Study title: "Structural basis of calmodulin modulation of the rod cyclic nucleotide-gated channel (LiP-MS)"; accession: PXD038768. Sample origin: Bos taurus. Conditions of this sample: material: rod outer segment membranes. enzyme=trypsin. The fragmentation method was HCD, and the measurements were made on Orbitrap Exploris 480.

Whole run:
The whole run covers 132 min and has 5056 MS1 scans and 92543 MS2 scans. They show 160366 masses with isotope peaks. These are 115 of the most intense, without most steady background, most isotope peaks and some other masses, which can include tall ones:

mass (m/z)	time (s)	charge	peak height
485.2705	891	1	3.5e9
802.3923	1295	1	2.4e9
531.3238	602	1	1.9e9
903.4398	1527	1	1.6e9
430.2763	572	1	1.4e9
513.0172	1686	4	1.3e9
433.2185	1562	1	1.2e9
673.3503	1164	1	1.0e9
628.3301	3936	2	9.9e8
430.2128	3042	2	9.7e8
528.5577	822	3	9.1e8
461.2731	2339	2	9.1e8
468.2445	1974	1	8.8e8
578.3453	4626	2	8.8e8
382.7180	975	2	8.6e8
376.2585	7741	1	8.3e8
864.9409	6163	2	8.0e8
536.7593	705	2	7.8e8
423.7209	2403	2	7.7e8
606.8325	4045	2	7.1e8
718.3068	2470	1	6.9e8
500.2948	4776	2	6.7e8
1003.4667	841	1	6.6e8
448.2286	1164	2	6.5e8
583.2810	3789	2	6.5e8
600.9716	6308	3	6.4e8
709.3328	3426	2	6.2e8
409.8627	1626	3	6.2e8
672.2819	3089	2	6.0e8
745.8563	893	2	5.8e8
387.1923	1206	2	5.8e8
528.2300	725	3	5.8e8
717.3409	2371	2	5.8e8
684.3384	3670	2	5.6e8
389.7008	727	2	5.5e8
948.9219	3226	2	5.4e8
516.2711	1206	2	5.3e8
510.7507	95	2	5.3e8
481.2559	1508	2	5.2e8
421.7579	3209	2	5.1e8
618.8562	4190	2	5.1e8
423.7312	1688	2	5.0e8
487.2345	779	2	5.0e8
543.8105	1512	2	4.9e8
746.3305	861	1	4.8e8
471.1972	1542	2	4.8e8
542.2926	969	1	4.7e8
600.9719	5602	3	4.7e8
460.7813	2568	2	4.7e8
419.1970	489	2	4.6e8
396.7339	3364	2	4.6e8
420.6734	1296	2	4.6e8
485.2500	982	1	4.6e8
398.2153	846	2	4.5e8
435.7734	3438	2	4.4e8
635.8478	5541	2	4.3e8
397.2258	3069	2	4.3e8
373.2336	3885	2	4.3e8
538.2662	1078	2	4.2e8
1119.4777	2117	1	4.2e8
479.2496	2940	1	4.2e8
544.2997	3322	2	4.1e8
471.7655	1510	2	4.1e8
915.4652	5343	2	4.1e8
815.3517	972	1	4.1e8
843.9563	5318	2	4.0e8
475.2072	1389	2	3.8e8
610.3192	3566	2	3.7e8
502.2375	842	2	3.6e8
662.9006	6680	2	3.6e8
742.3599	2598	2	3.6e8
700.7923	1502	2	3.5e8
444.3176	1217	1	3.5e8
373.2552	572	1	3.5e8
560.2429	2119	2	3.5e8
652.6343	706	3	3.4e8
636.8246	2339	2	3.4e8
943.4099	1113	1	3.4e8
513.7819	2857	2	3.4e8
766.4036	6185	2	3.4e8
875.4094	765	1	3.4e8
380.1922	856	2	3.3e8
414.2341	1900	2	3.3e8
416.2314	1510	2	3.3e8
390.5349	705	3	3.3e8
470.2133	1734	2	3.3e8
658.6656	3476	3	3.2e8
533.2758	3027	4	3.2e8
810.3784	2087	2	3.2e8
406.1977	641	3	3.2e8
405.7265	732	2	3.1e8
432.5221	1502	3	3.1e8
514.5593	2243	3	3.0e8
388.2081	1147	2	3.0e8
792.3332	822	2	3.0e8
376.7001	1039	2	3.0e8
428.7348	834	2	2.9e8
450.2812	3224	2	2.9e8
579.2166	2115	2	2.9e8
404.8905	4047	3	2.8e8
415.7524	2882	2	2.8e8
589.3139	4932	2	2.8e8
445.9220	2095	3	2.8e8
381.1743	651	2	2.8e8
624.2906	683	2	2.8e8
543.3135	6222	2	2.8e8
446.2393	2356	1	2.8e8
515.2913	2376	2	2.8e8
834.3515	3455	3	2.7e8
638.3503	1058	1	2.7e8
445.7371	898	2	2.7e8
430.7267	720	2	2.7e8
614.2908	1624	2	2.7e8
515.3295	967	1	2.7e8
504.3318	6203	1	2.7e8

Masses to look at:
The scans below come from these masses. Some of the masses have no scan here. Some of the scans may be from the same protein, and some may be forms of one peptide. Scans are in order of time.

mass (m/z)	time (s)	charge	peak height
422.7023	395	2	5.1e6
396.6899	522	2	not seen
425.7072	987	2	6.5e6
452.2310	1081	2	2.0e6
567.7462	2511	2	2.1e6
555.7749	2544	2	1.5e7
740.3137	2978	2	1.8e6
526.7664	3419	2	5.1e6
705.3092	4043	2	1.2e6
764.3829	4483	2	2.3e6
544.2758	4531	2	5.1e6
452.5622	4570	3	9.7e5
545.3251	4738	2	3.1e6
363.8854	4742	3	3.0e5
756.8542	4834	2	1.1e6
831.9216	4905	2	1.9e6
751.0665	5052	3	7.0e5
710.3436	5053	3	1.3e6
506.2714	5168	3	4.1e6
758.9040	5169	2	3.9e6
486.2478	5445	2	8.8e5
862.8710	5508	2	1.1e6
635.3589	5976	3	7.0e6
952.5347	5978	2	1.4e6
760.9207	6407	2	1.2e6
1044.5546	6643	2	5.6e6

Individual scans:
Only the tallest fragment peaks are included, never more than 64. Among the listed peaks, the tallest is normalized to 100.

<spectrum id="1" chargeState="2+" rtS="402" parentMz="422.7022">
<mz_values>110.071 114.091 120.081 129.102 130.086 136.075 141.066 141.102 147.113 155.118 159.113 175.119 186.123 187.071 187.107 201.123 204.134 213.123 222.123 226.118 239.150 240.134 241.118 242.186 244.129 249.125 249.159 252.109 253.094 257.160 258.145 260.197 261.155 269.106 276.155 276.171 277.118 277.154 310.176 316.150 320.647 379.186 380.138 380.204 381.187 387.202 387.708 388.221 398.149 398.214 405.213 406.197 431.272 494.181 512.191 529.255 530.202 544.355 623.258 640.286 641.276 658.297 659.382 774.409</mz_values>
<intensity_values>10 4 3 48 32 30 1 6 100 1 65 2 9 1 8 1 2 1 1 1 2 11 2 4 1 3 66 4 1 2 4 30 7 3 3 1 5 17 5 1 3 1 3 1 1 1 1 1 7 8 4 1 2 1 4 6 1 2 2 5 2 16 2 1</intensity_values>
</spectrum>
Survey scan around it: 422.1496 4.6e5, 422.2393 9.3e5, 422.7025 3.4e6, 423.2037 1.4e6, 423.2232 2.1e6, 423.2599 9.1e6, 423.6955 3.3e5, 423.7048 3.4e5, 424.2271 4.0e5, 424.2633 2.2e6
Rank 1: SVEMHNK, high, 99%
Fragment matches:
110.071 → immonium H
129.102 → y1-H2O
130.086 → y1-NH3
147.113 → y1
159.113 → a2
187.107 → b2
244.129 → y2-NH3
252.109 → int. HN
261.155 → y2
269.106 → int. MH
316.150 → b3
320.647 → y5-H2O++
379.186 → y6++
380.138 → int. EMH-H2O
380.204 → y3-H2O
381.187 → y3-NH3
398.149 → int. EMH
398.214 → y3
512.191 → int. EMHN
529.255 → y4
640.286 → y5-H2O
641.276 → y5-NH3
658.297 → y5

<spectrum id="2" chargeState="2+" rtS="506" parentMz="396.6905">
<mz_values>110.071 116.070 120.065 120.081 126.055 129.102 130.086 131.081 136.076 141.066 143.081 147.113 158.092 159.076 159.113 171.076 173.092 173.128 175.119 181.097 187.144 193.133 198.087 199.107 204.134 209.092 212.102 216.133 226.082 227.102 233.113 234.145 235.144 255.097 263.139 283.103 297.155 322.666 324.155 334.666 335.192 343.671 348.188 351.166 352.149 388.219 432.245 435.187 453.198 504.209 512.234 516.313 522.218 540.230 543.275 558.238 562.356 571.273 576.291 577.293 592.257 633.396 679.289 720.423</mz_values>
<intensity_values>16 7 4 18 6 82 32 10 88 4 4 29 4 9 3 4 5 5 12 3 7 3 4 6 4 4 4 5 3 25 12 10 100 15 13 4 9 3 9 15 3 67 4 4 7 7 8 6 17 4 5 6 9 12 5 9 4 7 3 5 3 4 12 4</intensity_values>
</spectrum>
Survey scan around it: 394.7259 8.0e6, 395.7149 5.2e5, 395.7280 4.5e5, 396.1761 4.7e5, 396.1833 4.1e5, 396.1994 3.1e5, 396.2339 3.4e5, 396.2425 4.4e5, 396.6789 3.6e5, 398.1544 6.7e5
Rank 1: LSEDGSGK, medium, 80%
Fragment matches:
129.102 → y1-H2O
130.086 → y1-NH3
147.113 → y1
173.128 → a2
204.134 → y2
348.188 → y4
592.257 → y6
679.289 → y7

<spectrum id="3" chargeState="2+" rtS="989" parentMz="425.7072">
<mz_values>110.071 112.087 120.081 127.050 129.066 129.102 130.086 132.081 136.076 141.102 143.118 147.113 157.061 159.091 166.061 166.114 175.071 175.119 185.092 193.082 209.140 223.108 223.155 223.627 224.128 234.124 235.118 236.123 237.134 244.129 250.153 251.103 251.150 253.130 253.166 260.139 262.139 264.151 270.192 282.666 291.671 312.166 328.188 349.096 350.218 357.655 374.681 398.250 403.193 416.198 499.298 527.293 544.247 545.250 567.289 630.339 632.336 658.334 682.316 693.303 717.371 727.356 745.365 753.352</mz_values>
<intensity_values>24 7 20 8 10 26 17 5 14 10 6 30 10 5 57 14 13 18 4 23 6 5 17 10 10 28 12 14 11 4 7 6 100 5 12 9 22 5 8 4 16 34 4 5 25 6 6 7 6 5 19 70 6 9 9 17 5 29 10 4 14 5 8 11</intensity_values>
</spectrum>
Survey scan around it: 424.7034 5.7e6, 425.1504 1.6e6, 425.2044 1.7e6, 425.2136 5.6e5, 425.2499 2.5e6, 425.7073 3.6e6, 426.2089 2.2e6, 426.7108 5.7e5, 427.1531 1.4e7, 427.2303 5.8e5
Rank 1: LRQEMSS, fairly high, 95%
Fragment matches:
112.087 → immonium R-NH3
175.071 → y2-H2O
193.082 → y2
253.166 → b2-NH3
264.151 → b4++
270.192 → b2
398.250 → b3
499.298 → a4
527.293 → b4
630.339 → a5
658.334 → b5
717.371 → a6
727.356 → b6-H2O
745.365 → b6

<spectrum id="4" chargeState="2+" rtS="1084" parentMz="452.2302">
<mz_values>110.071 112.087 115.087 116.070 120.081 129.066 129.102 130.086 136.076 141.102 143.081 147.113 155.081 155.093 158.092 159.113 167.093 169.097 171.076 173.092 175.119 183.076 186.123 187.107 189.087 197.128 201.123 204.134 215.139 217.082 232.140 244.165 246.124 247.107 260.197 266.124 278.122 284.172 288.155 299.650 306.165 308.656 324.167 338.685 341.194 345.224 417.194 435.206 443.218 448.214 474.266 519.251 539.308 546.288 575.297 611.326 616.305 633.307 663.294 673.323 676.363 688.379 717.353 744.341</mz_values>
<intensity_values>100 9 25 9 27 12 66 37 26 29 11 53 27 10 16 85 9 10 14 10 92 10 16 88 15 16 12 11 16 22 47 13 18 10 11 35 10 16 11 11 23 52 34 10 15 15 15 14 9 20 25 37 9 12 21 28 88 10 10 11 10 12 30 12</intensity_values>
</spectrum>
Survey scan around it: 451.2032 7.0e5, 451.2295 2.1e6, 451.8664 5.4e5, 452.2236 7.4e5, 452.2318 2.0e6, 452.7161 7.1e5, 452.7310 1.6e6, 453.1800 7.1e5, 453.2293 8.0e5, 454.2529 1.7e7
Rank 1: SVTPATDGR, high, 98%
Fragment matches:
112.087 → immonium R-NH3
158.092 → y1-NH3
159.113 → a2
169.097 → b2-H2O
175.119 → y1
187.107 → b2
232.140 → y2
288.155 → b3
299.650 → y6-H2O++
308.656 → y6++
448.214 → y4
519.251 → y5
616.305 → y6
717.353 → y7

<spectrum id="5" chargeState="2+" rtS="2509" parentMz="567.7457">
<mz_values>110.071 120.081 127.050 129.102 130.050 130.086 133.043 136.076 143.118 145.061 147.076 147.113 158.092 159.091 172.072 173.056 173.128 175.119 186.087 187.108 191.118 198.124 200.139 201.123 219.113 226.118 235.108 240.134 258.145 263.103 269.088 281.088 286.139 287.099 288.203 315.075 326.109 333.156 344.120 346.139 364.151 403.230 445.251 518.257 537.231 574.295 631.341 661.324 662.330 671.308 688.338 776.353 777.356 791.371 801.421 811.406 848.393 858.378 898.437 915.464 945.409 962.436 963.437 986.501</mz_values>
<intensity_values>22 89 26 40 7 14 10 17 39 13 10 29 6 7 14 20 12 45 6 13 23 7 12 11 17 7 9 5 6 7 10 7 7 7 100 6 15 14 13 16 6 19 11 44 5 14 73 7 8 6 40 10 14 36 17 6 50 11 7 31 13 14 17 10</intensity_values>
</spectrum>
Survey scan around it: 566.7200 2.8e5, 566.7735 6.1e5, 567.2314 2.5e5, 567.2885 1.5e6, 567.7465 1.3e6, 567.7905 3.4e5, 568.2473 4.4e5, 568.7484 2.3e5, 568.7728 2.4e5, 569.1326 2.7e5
Rank 1: GDNGC[Carbamidomethyl]LDDIR, fairly high, 85% or GDNGC[Carbamidomethyl]LDDLR, very low, 10%
Fragment matches for the first candidate:
133.043 → immonium C(cam)
145.061 → a2
158.092 → y1-NH3
173.056 → b2
175.119 → y1
269.088 → b3-H2O
287.099 → b3
288.203 → y2
326.109 → b4-H2O
344.120 → b4
403.230 → y3
518.257 → y4
631.341 → y5
791.371 → y6
848.393 → y7
945.409 → y8-NH3
962.436 → y8

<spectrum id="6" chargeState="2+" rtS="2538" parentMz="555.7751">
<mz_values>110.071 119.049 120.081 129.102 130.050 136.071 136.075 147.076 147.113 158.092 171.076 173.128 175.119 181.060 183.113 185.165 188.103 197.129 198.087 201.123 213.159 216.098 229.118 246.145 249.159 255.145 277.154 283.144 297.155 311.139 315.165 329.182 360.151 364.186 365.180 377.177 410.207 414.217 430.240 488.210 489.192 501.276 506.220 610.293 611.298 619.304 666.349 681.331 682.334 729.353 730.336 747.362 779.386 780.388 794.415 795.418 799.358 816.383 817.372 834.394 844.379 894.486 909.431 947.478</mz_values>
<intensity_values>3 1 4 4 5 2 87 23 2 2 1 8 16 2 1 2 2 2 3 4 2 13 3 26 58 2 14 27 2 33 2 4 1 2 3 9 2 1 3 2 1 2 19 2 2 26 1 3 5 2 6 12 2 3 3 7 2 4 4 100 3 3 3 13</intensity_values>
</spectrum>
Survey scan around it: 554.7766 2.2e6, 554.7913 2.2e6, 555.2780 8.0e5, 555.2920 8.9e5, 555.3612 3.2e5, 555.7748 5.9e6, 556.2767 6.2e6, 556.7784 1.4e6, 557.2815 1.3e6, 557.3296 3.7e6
Rank 1: YLSQIESDR, high, 99%
Fragment matches:
136.075 → immonium Y
158.092 → y1-NH3
173.128 → int. LS-CO
175.119 → y1
183.113 → int. LS-H2O
201.123 → int. LS
249.159 → a2
277.154 → b2
329.182 → int. LSQ
360.151 → y3-NH3
364.186 → b3
365.180 → y6-H2O++
377.177 → y3
488.210 → y4-H2O
489.192 → y4-NH3
506.220 → y4
619.304 → y5
729.353 → y6-H2O
730.336 → y6-NH3
747.362 → y6
816.383 → y7-H2O
817.372 → y7-NH3
834.394 → y7
947.478 → y8
Apparently also in the isolation window: NTVIATGGYGR, charge 2, m/z 554.79; its peaks: b2 216.098, b3 315.165, y6 610.293, y7 681.331, y8 794.415

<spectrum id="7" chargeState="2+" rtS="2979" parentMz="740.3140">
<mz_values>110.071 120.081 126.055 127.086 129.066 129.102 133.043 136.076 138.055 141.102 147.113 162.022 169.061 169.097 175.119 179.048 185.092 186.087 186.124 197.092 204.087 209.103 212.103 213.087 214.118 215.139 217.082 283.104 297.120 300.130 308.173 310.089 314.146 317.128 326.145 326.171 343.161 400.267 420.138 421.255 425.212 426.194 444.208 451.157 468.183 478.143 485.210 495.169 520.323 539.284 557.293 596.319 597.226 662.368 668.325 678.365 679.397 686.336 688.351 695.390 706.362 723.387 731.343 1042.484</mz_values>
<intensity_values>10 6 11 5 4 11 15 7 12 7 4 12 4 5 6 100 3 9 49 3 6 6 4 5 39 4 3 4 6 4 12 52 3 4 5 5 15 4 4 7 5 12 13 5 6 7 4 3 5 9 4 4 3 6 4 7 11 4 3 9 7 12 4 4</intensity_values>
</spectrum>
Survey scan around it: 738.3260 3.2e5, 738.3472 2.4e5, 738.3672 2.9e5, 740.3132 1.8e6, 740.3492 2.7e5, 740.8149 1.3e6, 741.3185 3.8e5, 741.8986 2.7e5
Rank 1: NVETLEGNQGQMC[Carbamidomethyl], high, 99%
Fragment matches:
133.043 → immonium C(cam)
179.048 → y1
186.087 → int. QG
186.124 → a2
197.092 → b2-NH3
214.118 → b2
215.139 → int. TL
300.130 → int. GNQ
310.089 → y2
314.146 → int. QGQ
317.128 → int. GQM
343.161 → b3
420.138 → y3-H2O
426.194 → b4-H2O
444.208 → b4
478.143 → y4-NH3
495.169 → y4
539.284 → b5-H2O
557.293 → b5
668.325 → b6-H2O
686.336 → b6
1042.484 → b10

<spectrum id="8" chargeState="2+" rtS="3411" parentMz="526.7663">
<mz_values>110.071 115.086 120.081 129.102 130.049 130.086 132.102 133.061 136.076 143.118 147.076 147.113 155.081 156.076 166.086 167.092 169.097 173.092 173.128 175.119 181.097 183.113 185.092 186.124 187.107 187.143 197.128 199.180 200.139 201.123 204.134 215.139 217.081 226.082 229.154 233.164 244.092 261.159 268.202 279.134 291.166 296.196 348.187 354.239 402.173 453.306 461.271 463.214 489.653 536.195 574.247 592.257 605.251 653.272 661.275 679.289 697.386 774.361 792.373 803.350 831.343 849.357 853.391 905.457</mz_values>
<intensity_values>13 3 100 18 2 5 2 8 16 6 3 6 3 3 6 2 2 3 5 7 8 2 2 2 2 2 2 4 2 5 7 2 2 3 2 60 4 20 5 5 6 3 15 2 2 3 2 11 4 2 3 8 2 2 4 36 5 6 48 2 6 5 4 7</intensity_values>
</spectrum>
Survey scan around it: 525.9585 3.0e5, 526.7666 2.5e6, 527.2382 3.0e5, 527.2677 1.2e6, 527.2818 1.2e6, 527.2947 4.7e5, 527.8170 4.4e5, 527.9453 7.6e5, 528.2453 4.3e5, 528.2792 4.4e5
Rank 1: FLLSEDGSGK, high, 99%
Fragment matches:
120.081 → immonium F
129.102 → y1-H2O
130.086 → y1-NH3
147.113 → y1
173.128 → int. LS-CO
183.113 → int. LS-H2O
186.124 → y2-H2O
187.107 → y2-NH3
201.123 → int. LS
204.134 → y2
217.081 → int. SE
233.164 → a2
261.159 → b2
291.166 → y3
348.187 → y4
461.271 → b4
463.214 → y5
574.247 → y6-H2O
592.257 → y6
661.275 → y7-H2O
679.289 → y7
774.361 → y8-H2O
792.373 → y8
905.457 → y9

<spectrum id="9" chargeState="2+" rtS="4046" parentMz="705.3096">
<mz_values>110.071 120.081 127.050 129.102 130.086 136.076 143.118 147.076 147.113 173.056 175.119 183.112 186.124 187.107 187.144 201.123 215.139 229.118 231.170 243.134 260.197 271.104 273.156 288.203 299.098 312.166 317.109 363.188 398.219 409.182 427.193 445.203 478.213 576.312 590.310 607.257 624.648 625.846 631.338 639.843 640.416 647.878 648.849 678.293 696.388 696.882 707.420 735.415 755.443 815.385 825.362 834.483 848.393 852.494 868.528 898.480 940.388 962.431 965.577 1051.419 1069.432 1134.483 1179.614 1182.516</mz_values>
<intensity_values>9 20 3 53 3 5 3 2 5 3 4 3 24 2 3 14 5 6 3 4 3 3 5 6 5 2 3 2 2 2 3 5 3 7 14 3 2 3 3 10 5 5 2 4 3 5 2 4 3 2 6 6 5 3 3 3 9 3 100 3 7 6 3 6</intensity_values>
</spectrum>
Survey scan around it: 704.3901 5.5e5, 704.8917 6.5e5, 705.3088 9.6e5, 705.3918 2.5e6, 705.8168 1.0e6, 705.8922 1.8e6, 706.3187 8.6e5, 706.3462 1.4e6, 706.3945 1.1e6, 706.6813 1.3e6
Relative to scan 5, the neutral mass is about 275.13 Da heavier. Shared peaks include that scan's y1, y2, y5, y7 and y8.
Rank 1: GAFGDNGC[Carbamidomethyl]LDDIR, medium, 75% or GAFGDNGC[Carbamidomethyl]LDDLR, very low, 10%
Fragment matches for the first candidate:
120.081 → immonium F
175.119 → y1
288.203 → y2
631.338 → y5
848.393 → y7
962.431 → y8
1134.483 → y10

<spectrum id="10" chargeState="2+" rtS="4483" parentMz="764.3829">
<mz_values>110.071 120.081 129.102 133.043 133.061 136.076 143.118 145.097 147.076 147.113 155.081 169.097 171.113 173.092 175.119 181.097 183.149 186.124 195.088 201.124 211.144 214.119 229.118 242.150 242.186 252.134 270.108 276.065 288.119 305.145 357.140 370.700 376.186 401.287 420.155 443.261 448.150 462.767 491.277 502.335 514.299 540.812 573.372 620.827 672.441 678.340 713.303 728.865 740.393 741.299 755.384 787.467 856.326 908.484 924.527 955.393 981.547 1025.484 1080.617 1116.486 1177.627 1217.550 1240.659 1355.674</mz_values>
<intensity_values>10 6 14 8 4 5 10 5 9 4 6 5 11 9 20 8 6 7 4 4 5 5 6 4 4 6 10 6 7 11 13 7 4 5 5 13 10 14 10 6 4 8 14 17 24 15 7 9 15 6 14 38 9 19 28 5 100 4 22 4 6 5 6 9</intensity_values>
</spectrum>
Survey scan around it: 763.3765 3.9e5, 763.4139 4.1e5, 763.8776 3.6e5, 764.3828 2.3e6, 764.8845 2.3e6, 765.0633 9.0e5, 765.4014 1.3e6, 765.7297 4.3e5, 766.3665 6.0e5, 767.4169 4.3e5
Rank 1: ATDC[Carbamidomethyl]VGHDVATLLR, high, 99%
Fragment matches:
110.071 → immonium H
133.043 → immonium C(cam)
143.118 → int. VA-CO
145.097 → a2
155.081 → b2-H2O
171.113 → int. VA
173.092 → b2
175.119 → y1
195.088 → int. GH
270.108 → b3-H2O
276.065 → int. DC[Carbamidomethyl]
288.119 → b3
401.287 → y3
420.155 → a4
448.150 → b4
462.767 → y8++
491.277 → y9++
502.335 → y4
540.812 → y10++
573.372 → y5
620.827 → y11++
672.441 → y6
678.340 → y12++
713.303 → a7
728.865 → y13++
741.299 → b7
755.384 → prec-H2O++
787.467 → y7
856.326 → b8
924.527 → y8
955.393 → b9
981.547 → y9
1080.617 → y10
1355.674 → y12

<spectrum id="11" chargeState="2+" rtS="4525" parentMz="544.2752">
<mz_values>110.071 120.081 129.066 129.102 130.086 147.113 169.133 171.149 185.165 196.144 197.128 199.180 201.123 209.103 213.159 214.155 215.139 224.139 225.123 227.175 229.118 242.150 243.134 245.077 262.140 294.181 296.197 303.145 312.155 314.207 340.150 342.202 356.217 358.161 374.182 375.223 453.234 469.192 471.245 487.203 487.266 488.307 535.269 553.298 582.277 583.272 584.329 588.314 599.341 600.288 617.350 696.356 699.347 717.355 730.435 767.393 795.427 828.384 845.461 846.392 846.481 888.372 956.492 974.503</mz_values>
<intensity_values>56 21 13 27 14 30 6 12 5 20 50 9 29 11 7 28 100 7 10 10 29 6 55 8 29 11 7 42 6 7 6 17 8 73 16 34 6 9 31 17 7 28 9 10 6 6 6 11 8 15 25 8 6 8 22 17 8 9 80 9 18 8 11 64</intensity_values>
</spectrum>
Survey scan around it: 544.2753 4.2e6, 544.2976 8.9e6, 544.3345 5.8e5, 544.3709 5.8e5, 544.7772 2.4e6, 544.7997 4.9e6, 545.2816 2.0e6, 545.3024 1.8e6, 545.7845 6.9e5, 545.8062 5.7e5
Rank 1: QIEETLAHF, high, 99%
Fragment matches:
110.071 → immonium H
120.081 → immonium F
214.155 → a2
224.139 → b2-H2O
225.123 → b2-NH3
242.150 → b2
303.145 → y2
374.182 → y3
471.245 → y8-H2O++
487.266 → y4
535.269 → prec-H2O++
583.272 → b5-H2O
588.314 → y5
696.356 → b6-H2O
699.347 → y6-H2O
717.355 → y6
767.393 → b7-H2O
828.384 → y7-H2O
846.392 → y7

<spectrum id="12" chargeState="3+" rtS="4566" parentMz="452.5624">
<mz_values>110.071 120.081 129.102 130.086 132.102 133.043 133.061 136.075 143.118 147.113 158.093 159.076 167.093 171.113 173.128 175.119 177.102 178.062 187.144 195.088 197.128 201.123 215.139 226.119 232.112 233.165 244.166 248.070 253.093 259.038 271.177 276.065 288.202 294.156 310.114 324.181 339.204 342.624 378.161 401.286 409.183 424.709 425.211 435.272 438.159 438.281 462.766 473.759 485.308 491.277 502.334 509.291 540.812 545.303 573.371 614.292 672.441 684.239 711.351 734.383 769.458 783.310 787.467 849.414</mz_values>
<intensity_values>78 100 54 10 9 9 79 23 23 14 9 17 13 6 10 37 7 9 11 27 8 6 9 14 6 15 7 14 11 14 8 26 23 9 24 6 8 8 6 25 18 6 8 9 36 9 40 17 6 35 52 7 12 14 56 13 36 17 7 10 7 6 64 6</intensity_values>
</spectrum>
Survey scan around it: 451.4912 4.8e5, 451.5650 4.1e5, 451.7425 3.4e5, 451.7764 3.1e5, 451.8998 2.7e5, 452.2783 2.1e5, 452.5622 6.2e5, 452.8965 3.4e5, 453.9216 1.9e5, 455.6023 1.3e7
Against scan 10, this peptide measures about 172.09 Da lighter. The peaks in common include that scan's y3, y4, y5, y6, y7, y8++, y9++ and y10++. Moved by the same mass: that scan's b4 to 276.065 (b2 here), b8 to 684.239 (b6 here), b9 to 783.310 (b7 here).
Rank 1: DC[Carbamidomethyl]VGHDVATLLR, high, 99%
Fragment matches:
110.071 → immonium H
133.043 → immonium C(cam)
143.118 → int. VA-CO
158.093 → y1-NH3
167.093 → int. GH-CO
171.113 → int. VA
175.119 → y1
187.144 → int. TL-CO
195.088 → int. GH
197.128 → int. TL-H2O
215.139 → int. TL
248.070 → a2
253.093 → int. HD
271.177 → y2-NH3
276.065 → b2
288.202 → y2
294.156 → int. VGH
310.114 → int. GHD
342.624 → b6++
401.286 → y3
409.183 → int. VGHD
462.766 → y8++
485.308 → y4-NH3
491.277 → y9++
502.334 → y4
540.812 → y10++
573.371 → y5
672.441 → y6
684.239 → b6
769.458 → y7-H2O
783.310 → b7
787.467 → y7

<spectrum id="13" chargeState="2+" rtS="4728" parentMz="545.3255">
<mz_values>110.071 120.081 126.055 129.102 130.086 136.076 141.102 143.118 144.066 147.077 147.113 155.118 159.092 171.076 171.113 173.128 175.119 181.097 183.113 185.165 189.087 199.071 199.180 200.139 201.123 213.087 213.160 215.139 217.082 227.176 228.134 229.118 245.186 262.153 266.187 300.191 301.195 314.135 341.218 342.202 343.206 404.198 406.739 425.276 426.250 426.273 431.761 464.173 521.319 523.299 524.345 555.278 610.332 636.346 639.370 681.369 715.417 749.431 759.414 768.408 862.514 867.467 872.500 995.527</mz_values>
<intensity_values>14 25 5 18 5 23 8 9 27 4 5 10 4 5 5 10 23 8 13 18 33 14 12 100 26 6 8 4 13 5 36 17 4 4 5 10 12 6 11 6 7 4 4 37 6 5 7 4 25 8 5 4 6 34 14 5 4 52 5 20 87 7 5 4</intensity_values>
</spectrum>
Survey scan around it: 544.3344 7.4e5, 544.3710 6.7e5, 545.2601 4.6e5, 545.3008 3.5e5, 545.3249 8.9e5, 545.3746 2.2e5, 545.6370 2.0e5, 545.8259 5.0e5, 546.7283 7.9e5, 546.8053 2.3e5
Rank 1: NILIDFAKR, high, 98%
Fragment matches:
120.081 → immonium F
175.119 → y1
199.180 → int. IL-CO
200.139 → a2
201.123 → int. ID-CO
227.176 → int. IL
228.134 → b2
229.118 → int. ID
341.218 → b3
342.202 → int. LID
431.761 → y7++
521.319 → y4
636.346 → y5
749.431 → y6
862.514 → y7

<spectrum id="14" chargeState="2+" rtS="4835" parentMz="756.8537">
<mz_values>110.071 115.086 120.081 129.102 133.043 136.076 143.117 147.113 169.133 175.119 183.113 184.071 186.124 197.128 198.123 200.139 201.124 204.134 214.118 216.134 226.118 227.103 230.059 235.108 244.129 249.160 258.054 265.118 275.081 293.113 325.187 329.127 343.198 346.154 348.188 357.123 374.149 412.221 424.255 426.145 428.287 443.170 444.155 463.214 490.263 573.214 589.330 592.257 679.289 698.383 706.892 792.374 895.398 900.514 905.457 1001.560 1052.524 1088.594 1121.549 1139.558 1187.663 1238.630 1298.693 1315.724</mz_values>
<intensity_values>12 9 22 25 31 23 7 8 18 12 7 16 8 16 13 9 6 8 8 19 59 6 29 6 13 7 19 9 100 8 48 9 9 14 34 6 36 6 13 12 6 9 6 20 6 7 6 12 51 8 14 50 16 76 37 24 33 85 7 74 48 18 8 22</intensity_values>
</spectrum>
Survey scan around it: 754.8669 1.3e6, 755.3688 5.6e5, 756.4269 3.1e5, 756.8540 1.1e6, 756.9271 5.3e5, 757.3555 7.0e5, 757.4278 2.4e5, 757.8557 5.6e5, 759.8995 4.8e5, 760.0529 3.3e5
Compared with scan 8, this peptide measures about 460.17 Da heavier. Shared peaks include scan 8's y1, y2, y4, y5, y6, y7, y8 and y9.
Rank 1: C[Carbamidomethyl]NVSFLLSEDGSGK, high, 99%
Fragment matches:
120.081 → immonium F
129.102 → y1-H2O
133.043 → a1
147.113 → y1
183.113 → int. LS-H2O
186.124 → y2-H2O
201.124 → int. LS
204.134 → y2
214.118 → int. NV
235.108 → int. SF
258.054 → b2-NH3
275.081 → b2
346.154 → a3
348.188 → y4
357.123 → b3-NH3
374.149 → b3
443.170 → b4-H2O
444.155 → b4-NH3
463.214 → y5
592.257 → y6
679.289 → y7
792.374 → y8
905.457 → y9
1052.524 → y10
1121.549 → y11-H2O
1139.558 → y11
1238.630 → y12
Apparently also in the isolation window: VPQVSTPTLVEVSR, charge 2, m/z 756.43; its peaks: y1 175.119, b2 197.128, b3 325.187, b4 424.255, y4 490.263, y5 589.330, y8 900.514, y9 1001.560, y10 1088.594, y11 1187.663, y12 1315.724

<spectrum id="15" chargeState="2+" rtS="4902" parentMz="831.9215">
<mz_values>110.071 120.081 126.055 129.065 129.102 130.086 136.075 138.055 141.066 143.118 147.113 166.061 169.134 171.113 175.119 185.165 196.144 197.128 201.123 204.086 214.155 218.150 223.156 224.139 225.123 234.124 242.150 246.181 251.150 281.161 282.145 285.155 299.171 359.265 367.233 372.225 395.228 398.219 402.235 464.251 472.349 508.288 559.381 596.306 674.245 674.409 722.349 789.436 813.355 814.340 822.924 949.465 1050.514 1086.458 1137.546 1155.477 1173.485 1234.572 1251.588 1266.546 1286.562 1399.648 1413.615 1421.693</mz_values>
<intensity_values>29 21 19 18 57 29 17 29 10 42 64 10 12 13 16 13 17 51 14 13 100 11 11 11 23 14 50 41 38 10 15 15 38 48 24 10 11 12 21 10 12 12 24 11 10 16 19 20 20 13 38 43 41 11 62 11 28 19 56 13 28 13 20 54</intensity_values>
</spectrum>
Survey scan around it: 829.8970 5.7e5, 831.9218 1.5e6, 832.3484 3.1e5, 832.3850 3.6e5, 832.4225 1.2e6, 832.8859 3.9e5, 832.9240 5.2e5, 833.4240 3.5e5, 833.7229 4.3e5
Rank 1: QLGLNSTC[Carbamidomethyl]DDSILVK, high, 99%
Fragment matches:
129.102 → y1-H2O
130.086 → y1-NH3
143.118 → int. LG-CO
147.113 → y1
171.113 → int. LG
201.123 → int. SI
214.155 → a2
224.139 → b2-H2O
225.123 → b2-NH3
242.150 → b2
246.181 → y2
281.161 → b3-H2O
282.145 → b3-NH3
285.155 → int. GLN
299.171 → b3
359.265 → y3
472.349 → y4
508.288 → b5-H2O
559.381 → y5
596.306 → b6-NH3
674.409 → y6
789.436 → y7
822.924 → prec-H2O++
949.465 → y8
1050.514 → y9
1086.458 → b10-H2O
1137.546 → y10
1173.485 → b11-H2O
1234.572 → y11-NH3
1251.588 → y11
1286.562 → b12-H2O
1399.648 → b13-H2O
1421.693 → y13

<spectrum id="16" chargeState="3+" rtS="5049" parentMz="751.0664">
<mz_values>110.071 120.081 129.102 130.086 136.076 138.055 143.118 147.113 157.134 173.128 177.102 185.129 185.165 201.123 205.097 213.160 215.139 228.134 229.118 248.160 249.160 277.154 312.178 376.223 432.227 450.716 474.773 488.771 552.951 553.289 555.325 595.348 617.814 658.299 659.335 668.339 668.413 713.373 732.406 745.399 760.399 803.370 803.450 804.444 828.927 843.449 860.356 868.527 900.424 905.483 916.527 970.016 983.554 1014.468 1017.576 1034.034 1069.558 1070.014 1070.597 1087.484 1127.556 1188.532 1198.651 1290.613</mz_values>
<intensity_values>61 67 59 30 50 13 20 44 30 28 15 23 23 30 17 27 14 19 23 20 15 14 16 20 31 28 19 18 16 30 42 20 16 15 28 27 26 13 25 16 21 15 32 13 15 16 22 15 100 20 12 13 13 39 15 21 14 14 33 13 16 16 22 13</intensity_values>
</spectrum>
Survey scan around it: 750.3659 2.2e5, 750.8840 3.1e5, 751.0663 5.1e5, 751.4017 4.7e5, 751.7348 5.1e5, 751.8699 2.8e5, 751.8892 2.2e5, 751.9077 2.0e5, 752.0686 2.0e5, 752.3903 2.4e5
Rank 1: LAEQHRQIEETLAHFSLTK, high, 99%
Fragment matches:
110.071 → immonium H
120.081 → immonium F
129.102 → y1-H2O
130.086 → y1-NH3
147.113 → y1
157.134 → a2
173.128 → int. SL-CO
185.129 → b2
201.123 → int. SL
215.139 → int. TL
248.160 → y2
432.227 → b7++
488.771 → b8++
553.289 → b9++
595.348 → y5
617.814 → b10++
659.335 → b11-H2O++
668.339 → b11++
713.373 → y18+++
732.406 → y6
745.399 → prec-NH3+++
760.399 → b13++
803.450 → y7
828.927 → b14++
905.483 → y15++
916.527 → y8
1017.576 → y9
1034.034 → y17++
1069.558 → y18++

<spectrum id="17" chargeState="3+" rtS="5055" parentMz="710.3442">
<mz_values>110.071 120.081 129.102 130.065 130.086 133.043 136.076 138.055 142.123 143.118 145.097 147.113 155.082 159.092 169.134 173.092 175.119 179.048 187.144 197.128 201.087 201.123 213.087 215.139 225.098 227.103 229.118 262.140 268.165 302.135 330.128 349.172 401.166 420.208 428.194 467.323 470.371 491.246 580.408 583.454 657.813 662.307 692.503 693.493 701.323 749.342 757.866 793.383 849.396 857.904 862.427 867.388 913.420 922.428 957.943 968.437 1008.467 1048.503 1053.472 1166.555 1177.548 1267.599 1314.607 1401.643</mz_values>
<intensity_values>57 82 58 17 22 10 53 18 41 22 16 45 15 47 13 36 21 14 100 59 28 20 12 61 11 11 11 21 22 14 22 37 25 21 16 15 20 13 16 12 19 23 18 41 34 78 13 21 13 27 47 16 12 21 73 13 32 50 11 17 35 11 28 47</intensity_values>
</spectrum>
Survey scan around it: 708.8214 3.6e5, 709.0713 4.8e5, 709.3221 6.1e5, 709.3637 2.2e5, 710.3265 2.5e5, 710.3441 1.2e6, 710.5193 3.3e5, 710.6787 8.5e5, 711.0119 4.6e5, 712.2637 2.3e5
Rank 1: ITAEEAISHEWISGNAASDK, high, 99%
Fragment matches:
110.071 → immonium H
129.102 → y1-H2O
130.086 → y1-NH3
145.097 → int. TA-CO
147.113 → y1
155.082 → int. TA-H2O
159.092 → immonium W
173.092 → int. TA
187.144 → a2
197.128 → b2-H2O
201.087 → int. AE
201.123 → int. IS
215.139 → b2
225.098 → int. SH
262.140 → y2
268.165 → b3-H2O
302.135 → int. TAE
330.128 → int. AEE
349.172 → y3
401.166 → int. AEEA
420.208 → y4
491.246 → y5
657.813 → y12++
662.307 → y7
701.323 → y13++
749.342 → y8
757.866 → y14++
793.383 → y15++
849.396 → y16-NH3++
857.904 → y16++
862.427 → y9
913.420 → y17-H2O++
922.428 → y17++
957.943 → y18++
1008.467 → y19++
1048.503 → y10
1177.548 → y11
1267.599 → b11
1314.607 → y12
1401.643 → y13

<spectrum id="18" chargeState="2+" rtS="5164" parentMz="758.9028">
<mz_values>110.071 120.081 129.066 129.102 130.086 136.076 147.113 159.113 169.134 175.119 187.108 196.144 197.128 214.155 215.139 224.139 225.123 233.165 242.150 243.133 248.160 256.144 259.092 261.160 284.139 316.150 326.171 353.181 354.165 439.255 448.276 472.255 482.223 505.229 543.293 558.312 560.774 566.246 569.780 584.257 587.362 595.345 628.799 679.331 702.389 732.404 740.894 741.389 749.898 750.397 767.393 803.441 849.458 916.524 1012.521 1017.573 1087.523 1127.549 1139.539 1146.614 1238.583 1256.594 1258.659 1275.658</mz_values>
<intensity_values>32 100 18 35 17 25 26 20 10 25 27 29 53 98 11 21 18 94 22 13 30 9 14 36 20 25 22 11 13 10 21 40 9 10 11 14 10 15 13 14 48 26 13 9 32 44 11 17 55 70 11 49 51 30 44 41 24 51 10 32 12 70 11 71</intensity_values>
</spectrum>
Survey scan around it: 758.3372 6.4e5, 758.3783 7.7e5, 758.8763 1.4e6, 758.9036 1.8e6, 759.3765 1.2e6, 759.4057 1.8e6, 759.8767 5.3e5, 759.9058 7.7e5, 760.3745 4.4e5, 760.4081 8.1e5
Against scan 11, this peptide measures about 429.26 Da heavier. Shared peaks include that scan's b2. Moved by the same mass: that scan's y2 to 732.404 (y6 here), y3 to 803.441 (y7 here), y4 to 916.524 (y8 here), y5 to 1017.573 (y9 here), y6 to 1146.614 (y10 here).
Rank 1: QIEETLAHFSLTK, high, 99%
Fragment matches:
110.071 → immonium H
120.081 → immonium F
129.102 → y1-H2O
130.086 → y1-NH3
147.113 → y1
197.128 → int. TL-H2O
214.155 → a2
215.139 → int. TL
224.139 → b2-H2O
225.123 → b2-NH3
242.150 → b2
243.133 → int. IE
248.160 → y2
259.092 → int. EE
353.181 → b3-H2O
354.165 → b3-NH3
448.276 → y4
482.223 → b4-H2O
569.780 → b10-H2O++
584.257 → b5-NH3
595.345 → y5
732.404 → y6
749.898 → prec-H2O++
750.397 → prec-NH3++
767.393 → b7-H2O
803.441 → y7
916.524 → y8
1017.573 → y9
1139.539 → b10-NH3
1146.614 → y10
1275.658 → y11
Apparently also in the isolation window: FLEDYFDGNLKR, charge 2, m/z 758.88; its peaks: y1 175.119, b2 261.160, b4 505.229, y5 587.362, y6 702.389, y7 849.458, y8 1012.521, y9 1127.549, y10 1256.594

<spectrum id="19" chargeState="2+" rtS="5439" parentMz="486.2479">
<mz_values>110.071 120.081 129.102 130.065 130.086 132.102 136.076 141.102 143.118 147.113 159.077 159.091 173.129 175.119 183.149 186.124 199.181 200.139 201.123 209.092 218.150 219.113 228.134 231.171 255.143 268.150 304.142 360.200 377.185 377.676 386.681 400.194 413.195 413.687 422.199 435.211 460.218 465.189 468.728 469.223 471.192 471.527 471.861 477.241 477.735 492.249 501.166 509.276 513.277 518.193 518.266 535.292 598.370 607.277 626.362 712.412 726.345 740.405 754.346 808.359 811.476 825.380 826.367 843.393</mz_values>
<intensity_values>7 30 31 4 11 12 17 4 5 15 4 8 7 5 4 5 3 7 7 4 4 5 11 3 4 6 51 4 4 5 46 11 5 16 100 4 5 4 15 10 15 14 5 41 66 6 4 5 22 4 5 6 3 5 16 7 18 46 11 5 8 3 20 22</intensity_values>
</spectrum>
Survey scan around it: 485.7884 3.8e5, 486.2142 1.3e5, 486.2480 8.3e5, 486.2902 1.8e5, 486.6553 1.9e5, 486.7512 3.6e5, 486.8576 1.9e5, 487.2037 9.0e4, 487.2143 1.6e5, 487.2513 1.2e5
Rank 1: NILIDFAK + a calcium ion in place of two protons (+37.947 Da) (site open), medium, 65%
Fragment matches:
120.081 → immonium F
129.102 → y1-H2O
130.086 → y1-NH3
147.113 → y1
200.139 → a2
201.123 → y2-NH3
218.150 → y2
228.134 → b2
477.241 → prec-H2O++
477.735 → prec-NH3++
501.166 → y4-NH3
518.193 → y4
607.277 → b5
726.345 → y6-H2O
754.346 → b6
808.359 → b7-NH3
825.380 → b7

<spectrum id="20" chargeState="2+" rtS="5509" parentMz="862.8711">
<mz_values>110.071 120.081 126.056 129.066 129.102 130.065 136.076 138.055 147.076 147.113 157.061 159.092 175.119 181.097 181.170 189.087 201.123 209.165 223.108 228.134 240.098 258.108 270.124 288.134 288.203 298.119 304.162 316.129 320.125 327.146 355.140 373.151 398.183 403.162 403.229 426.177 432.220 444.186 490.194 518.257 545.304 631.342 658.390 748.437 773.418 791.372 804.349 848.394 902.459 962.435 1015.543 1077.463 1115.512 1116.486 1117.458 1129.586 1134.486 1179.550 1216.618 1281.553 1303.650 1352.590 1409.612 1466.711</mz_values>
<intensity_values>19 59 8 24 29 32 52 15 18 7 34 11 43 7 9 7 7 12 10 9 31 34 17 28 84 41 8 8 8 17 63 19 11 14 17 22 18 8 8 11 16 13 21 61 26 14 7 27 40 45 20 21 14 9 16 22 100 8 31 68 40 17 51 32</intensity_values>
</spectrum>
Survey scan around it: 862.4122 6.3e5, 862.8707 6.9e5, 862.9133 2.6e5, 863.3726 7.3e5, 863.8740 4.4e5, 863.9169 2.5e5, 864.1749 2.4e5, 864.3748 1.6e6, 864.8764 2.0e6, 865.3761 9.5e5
Relative to scan 5, the neutral mass is about 590.25 Da heavier. Recurring here: scan 5's y1, y2, y3, y4, y5, y6, y7 and y8.
Rank 1: EWGAFGDNGC[Carbamidomethyl]LDDIR, fairly high, 85% or EWGAFGDNGC[Carbamidomethyl]LDDLR, very low, 10%
Fragment matches for the first candidate:
120.081 → immonium F
129.066 → int. GA
159.092 → immonium W
175.119 → y1
288.134 → a2
288.203 → y2
298.119 → b2-H2O
316.129 → b2
320.125 → int. FGD
355.140 → b3-H2O
373.151 → b3
403.229 → y3
426.177 → b4-H2O
444.186 → b4
518.257 → y4
631.342 → y5
791.372 → y6
848.394 → y7
962.435 → y8
1077.463 → y9
1117.458 → y10-NH3
1134.486 → y10
1281.553 → y11
1352.590 → y12
1409.612 → y13

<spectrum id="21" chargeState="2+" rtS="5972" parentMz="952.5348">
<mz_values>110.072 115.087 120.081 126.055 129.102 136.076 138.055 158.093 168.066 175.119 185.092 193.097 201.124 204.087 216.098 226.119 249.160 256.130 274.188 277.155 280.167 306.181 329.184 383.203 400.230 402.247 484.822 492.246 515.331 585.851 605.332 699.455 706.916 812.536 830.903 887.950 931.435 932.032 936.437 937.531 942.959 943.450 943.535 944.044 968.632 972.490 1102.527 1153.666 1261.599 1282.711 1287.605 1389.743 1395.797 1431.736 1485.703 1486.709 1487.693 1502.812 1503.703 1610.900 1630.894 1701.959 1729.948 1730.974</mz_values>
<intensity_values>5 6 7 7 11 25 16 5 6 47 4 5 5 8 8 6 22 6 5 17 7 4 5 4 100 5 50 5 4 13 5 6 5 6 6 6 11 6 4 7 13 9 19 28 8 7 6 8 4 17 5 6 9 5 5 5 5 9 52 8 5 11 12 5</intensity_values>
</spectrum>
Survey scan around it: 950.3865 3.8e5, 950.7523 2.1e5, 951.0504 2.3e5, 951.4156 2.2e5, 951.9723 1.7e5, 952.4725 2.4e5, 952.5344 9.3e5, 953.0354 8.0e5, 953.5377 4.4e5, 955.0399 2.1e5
Rank 1: YLSQIESDRLALLQVR, high, 99%
Fragment matches:
136.076 → immonium Y
158.093 → y1-NH3
175.119 → y1
201.124 → int. LS
216.098 → int. SQ
249.160 → a2
274.188 → y2
277.155 → b2
329.184 → int. LSQ
402.247 → y3
484.822 → y8++
492.246 → b4
515.331 → y4
585.851 → y10++
605.332 → b5
699.455 → y6
706.916 → y12++
812.536 → y7
936.437 → b8
943.535 → prec-H2O++
944.044 → prec-H2O++ isotope
968.632 → y8
1153.666 → y10-NH3
1282.711 → y11-NH3
1389.743 → b12
1395.797 → y12-NH3
1502.812 → b13
1610.900 → y14-NH3
1630.894 → b14
1701.959 → a15
1729.948 → b15

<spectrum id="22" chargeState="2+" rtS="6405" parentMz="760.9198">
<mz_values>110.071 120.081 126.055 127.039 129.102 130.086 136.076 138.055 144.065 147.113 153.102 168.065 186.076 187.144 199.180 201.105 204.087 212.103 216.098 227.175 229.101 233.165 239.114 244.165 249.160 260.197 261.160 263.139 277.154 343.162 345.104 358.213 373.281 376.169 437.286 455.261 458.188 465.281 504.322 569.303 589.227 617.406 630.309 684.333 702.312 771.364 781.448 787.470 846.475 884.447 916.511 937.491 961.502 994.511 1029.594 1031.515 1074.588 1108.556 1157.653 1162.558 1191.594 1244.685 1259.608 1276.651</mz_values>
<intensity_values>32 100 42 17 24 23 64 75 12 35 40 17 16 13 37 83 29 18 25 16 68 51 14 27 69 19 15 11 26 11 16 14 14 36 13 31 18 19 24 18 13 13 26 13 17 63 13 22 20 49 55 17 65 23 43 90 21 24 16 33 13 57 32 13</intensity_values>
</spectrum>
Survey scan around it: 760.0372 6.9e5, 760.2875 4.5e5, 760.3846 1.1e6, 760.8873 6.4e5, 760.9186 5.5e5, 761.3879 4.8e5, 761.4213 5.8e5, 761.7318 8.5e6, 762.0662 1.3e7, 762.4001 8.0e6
Relative to scan 6, the neutral mass is about 410.29 Da heavier. Recurring here: that scan's b2. Shifted by that mass: that scan's y3 to 787.470 (y7 here), y4 to 916.511 (y8 here), y5 to 1029.594 (y9 here), y6 to 1157.653 (y10 here), y7 to 1244.685 (y11 here).
Rank 1: YLSQIESDRLALL, fairly high, 95%
Fragment matches:
136.076 → immonium Y
227.175 → y2-H2O
249.160 → a2
277.154 → b2
787.470 → y7
916.511 → y8
1029.594 → y9
1157.653 → y10
1244.685 → y11
1276.651 → b11

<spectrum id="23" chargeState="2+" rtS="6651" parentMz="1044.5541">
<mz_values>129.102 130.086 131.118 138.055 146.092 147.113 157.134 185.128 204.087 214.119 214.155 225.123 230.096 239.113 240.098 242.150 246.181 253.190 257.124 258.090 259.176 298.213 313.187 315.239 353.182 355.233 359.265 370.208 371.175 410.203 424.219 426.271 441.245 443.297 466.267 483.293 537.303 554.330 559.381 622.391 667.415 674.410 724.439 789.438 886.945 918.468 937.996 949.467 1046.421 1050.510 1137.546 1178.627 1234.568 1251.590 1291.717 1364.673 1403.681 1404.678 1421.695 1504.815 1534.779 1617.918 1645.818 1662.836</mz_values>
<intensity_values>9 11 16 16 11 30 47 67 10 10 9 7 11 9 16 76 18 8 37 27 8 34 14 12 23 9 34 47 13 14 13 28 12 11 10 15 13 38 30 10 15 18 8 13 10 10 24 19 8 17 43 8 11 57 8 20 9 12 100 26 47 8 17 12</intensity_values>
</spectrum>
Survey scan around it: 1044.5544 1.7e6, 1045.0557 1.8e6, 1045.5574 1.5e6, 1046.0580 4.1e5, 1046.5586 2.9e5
Relative to scan 15, the neutral mass is about 425.27 Da heavier. The peaks in common include scan 15's y5, y6, y7, y8, y9, y10, y11 and y13. Shifted by that mass: scan 15's b2 to 667.415 (b6 here), b3 to 724.439 (b7 here).
Rank 1: AILQQLGLNSTC[Carbamidomethyl]DDSILVK, high, 99%
Fragment matches:
129.102 → y1-H2O
130.086 → y1-NH3
147.113 → y1
157.134 → a2
185.128 → b2
214.155 → int. LQ-CO
242.150 → int. LQ
246.181 → y2
257.124 → int. QQ
298.213 → b3
355.233 → int. ILQ
359.265 → y3
370.208 → int. LQQ
426.271 → b4
483.293 → int. ILQQ
537.303 → b5-NH3
554.330 → b5
559.381 → y5
667.415 → b6
674.410 → y6
724.439 → b7
789.438 → y7
886.945 → y16-H2O++
949.467 → y8
1050.510 → y9
1137.546 → y10
1234.568 → y11-NH3
1251.590 → y11
1364.673 → y12
1403.681 → y13-H2O
1404.678 → y13-NH3
1421.695 → y13
1534.779 → y14
1645.818 → y15-NH3
1662.836 → y15

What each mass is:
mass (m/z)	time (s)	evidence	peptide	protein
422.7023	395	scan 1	SVEMHNK	HK1
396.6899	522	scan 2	LSEDGSGK (uncertain)	HK1, if the peptide is right
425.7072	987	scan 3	LRQEMSS	HK1
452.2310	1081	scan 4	SVTPATDGR	CAMKV
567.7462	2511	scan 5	GDNGC[Carbamidomethyl]LDDIR	HK1
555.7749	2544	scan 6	YLSQIESDR	HK1
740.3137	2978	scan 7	NVETLEGNQGQMC[Carbamidomethyl]	HK1
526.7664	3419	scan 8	FLLSEDGSGK	HK1
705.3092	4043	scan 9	GAFGDNGC[Carbamidomethyl]LDDIR (I or L uncertain)	HK1
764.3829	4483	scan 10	ATDC[Carbamidomethyl]VGHDVATLLR	HK1
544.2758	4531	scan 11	QIEETLAHF	HK1
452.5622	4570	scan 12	DC[Carbamidomethyl]VGHDVATLLR	HK1
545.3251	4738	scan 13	NILIDFAKR	HK1
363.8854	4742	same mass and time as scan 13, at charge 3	NILIDFAKR	HK1
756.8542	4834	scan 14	C[Carbamidomethyl]NVSFLLSEDGSGK	HK1
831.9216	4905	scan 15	QLGLNSTC[Carbamidomethyl]DDSILVK	HK1
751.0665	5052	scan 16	LAEQHRQIEETLAHFSLTK	HK1
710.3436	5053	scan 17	ITAEEAISHEWISGNAASDK	CAMKV
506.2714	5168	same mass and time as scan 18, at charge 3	QIEETLAHFSLTK	HK1
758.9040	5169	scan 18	QIEETLAHFSLTK	HK1
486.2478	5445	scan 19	NILIDFAK with a calcium ion in place of two protons (+37.947 Da); the site is not settled (uncertain)	HK1, if the peptide is right
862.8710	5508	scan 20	EWGAFGDNGC[Carbamidomethyl]LDDIR	HK1
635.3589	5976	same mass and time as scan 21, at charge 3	YLSQIESDRLALLQVR	HK1
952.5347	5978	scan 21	YLSQIESDRLALLQVR	HK1
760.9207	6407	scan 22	YLSQIESDRLALL	HK1
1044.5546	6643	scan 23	AILQQLGLNSTC[Carbamidomethyl]DDSILVK	HK1

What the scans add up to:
- Scans 1, 3, 5, 6, 7, 8, 9, 10, 11, 12, 13, 14, 15, 16, 18, 20, 21, 22 and 23: 19 peptides of hexokinase (HK1, A0A3Q1M0F0). These scans cover residues 541-559, 630-636, 703-716, 770-782, 786-800, 834-842, 864-898, 964-977 and 989-995 of its 995 residues. Scans 2 and 19 may belong here too.
- Scans 4 and 17: 2 peptides of CaM kinase-like vesicle-associated protein (CAMKV, A0AAA9S4P9). These scans cover residues 559-578 and 712-720 of its 788 residues.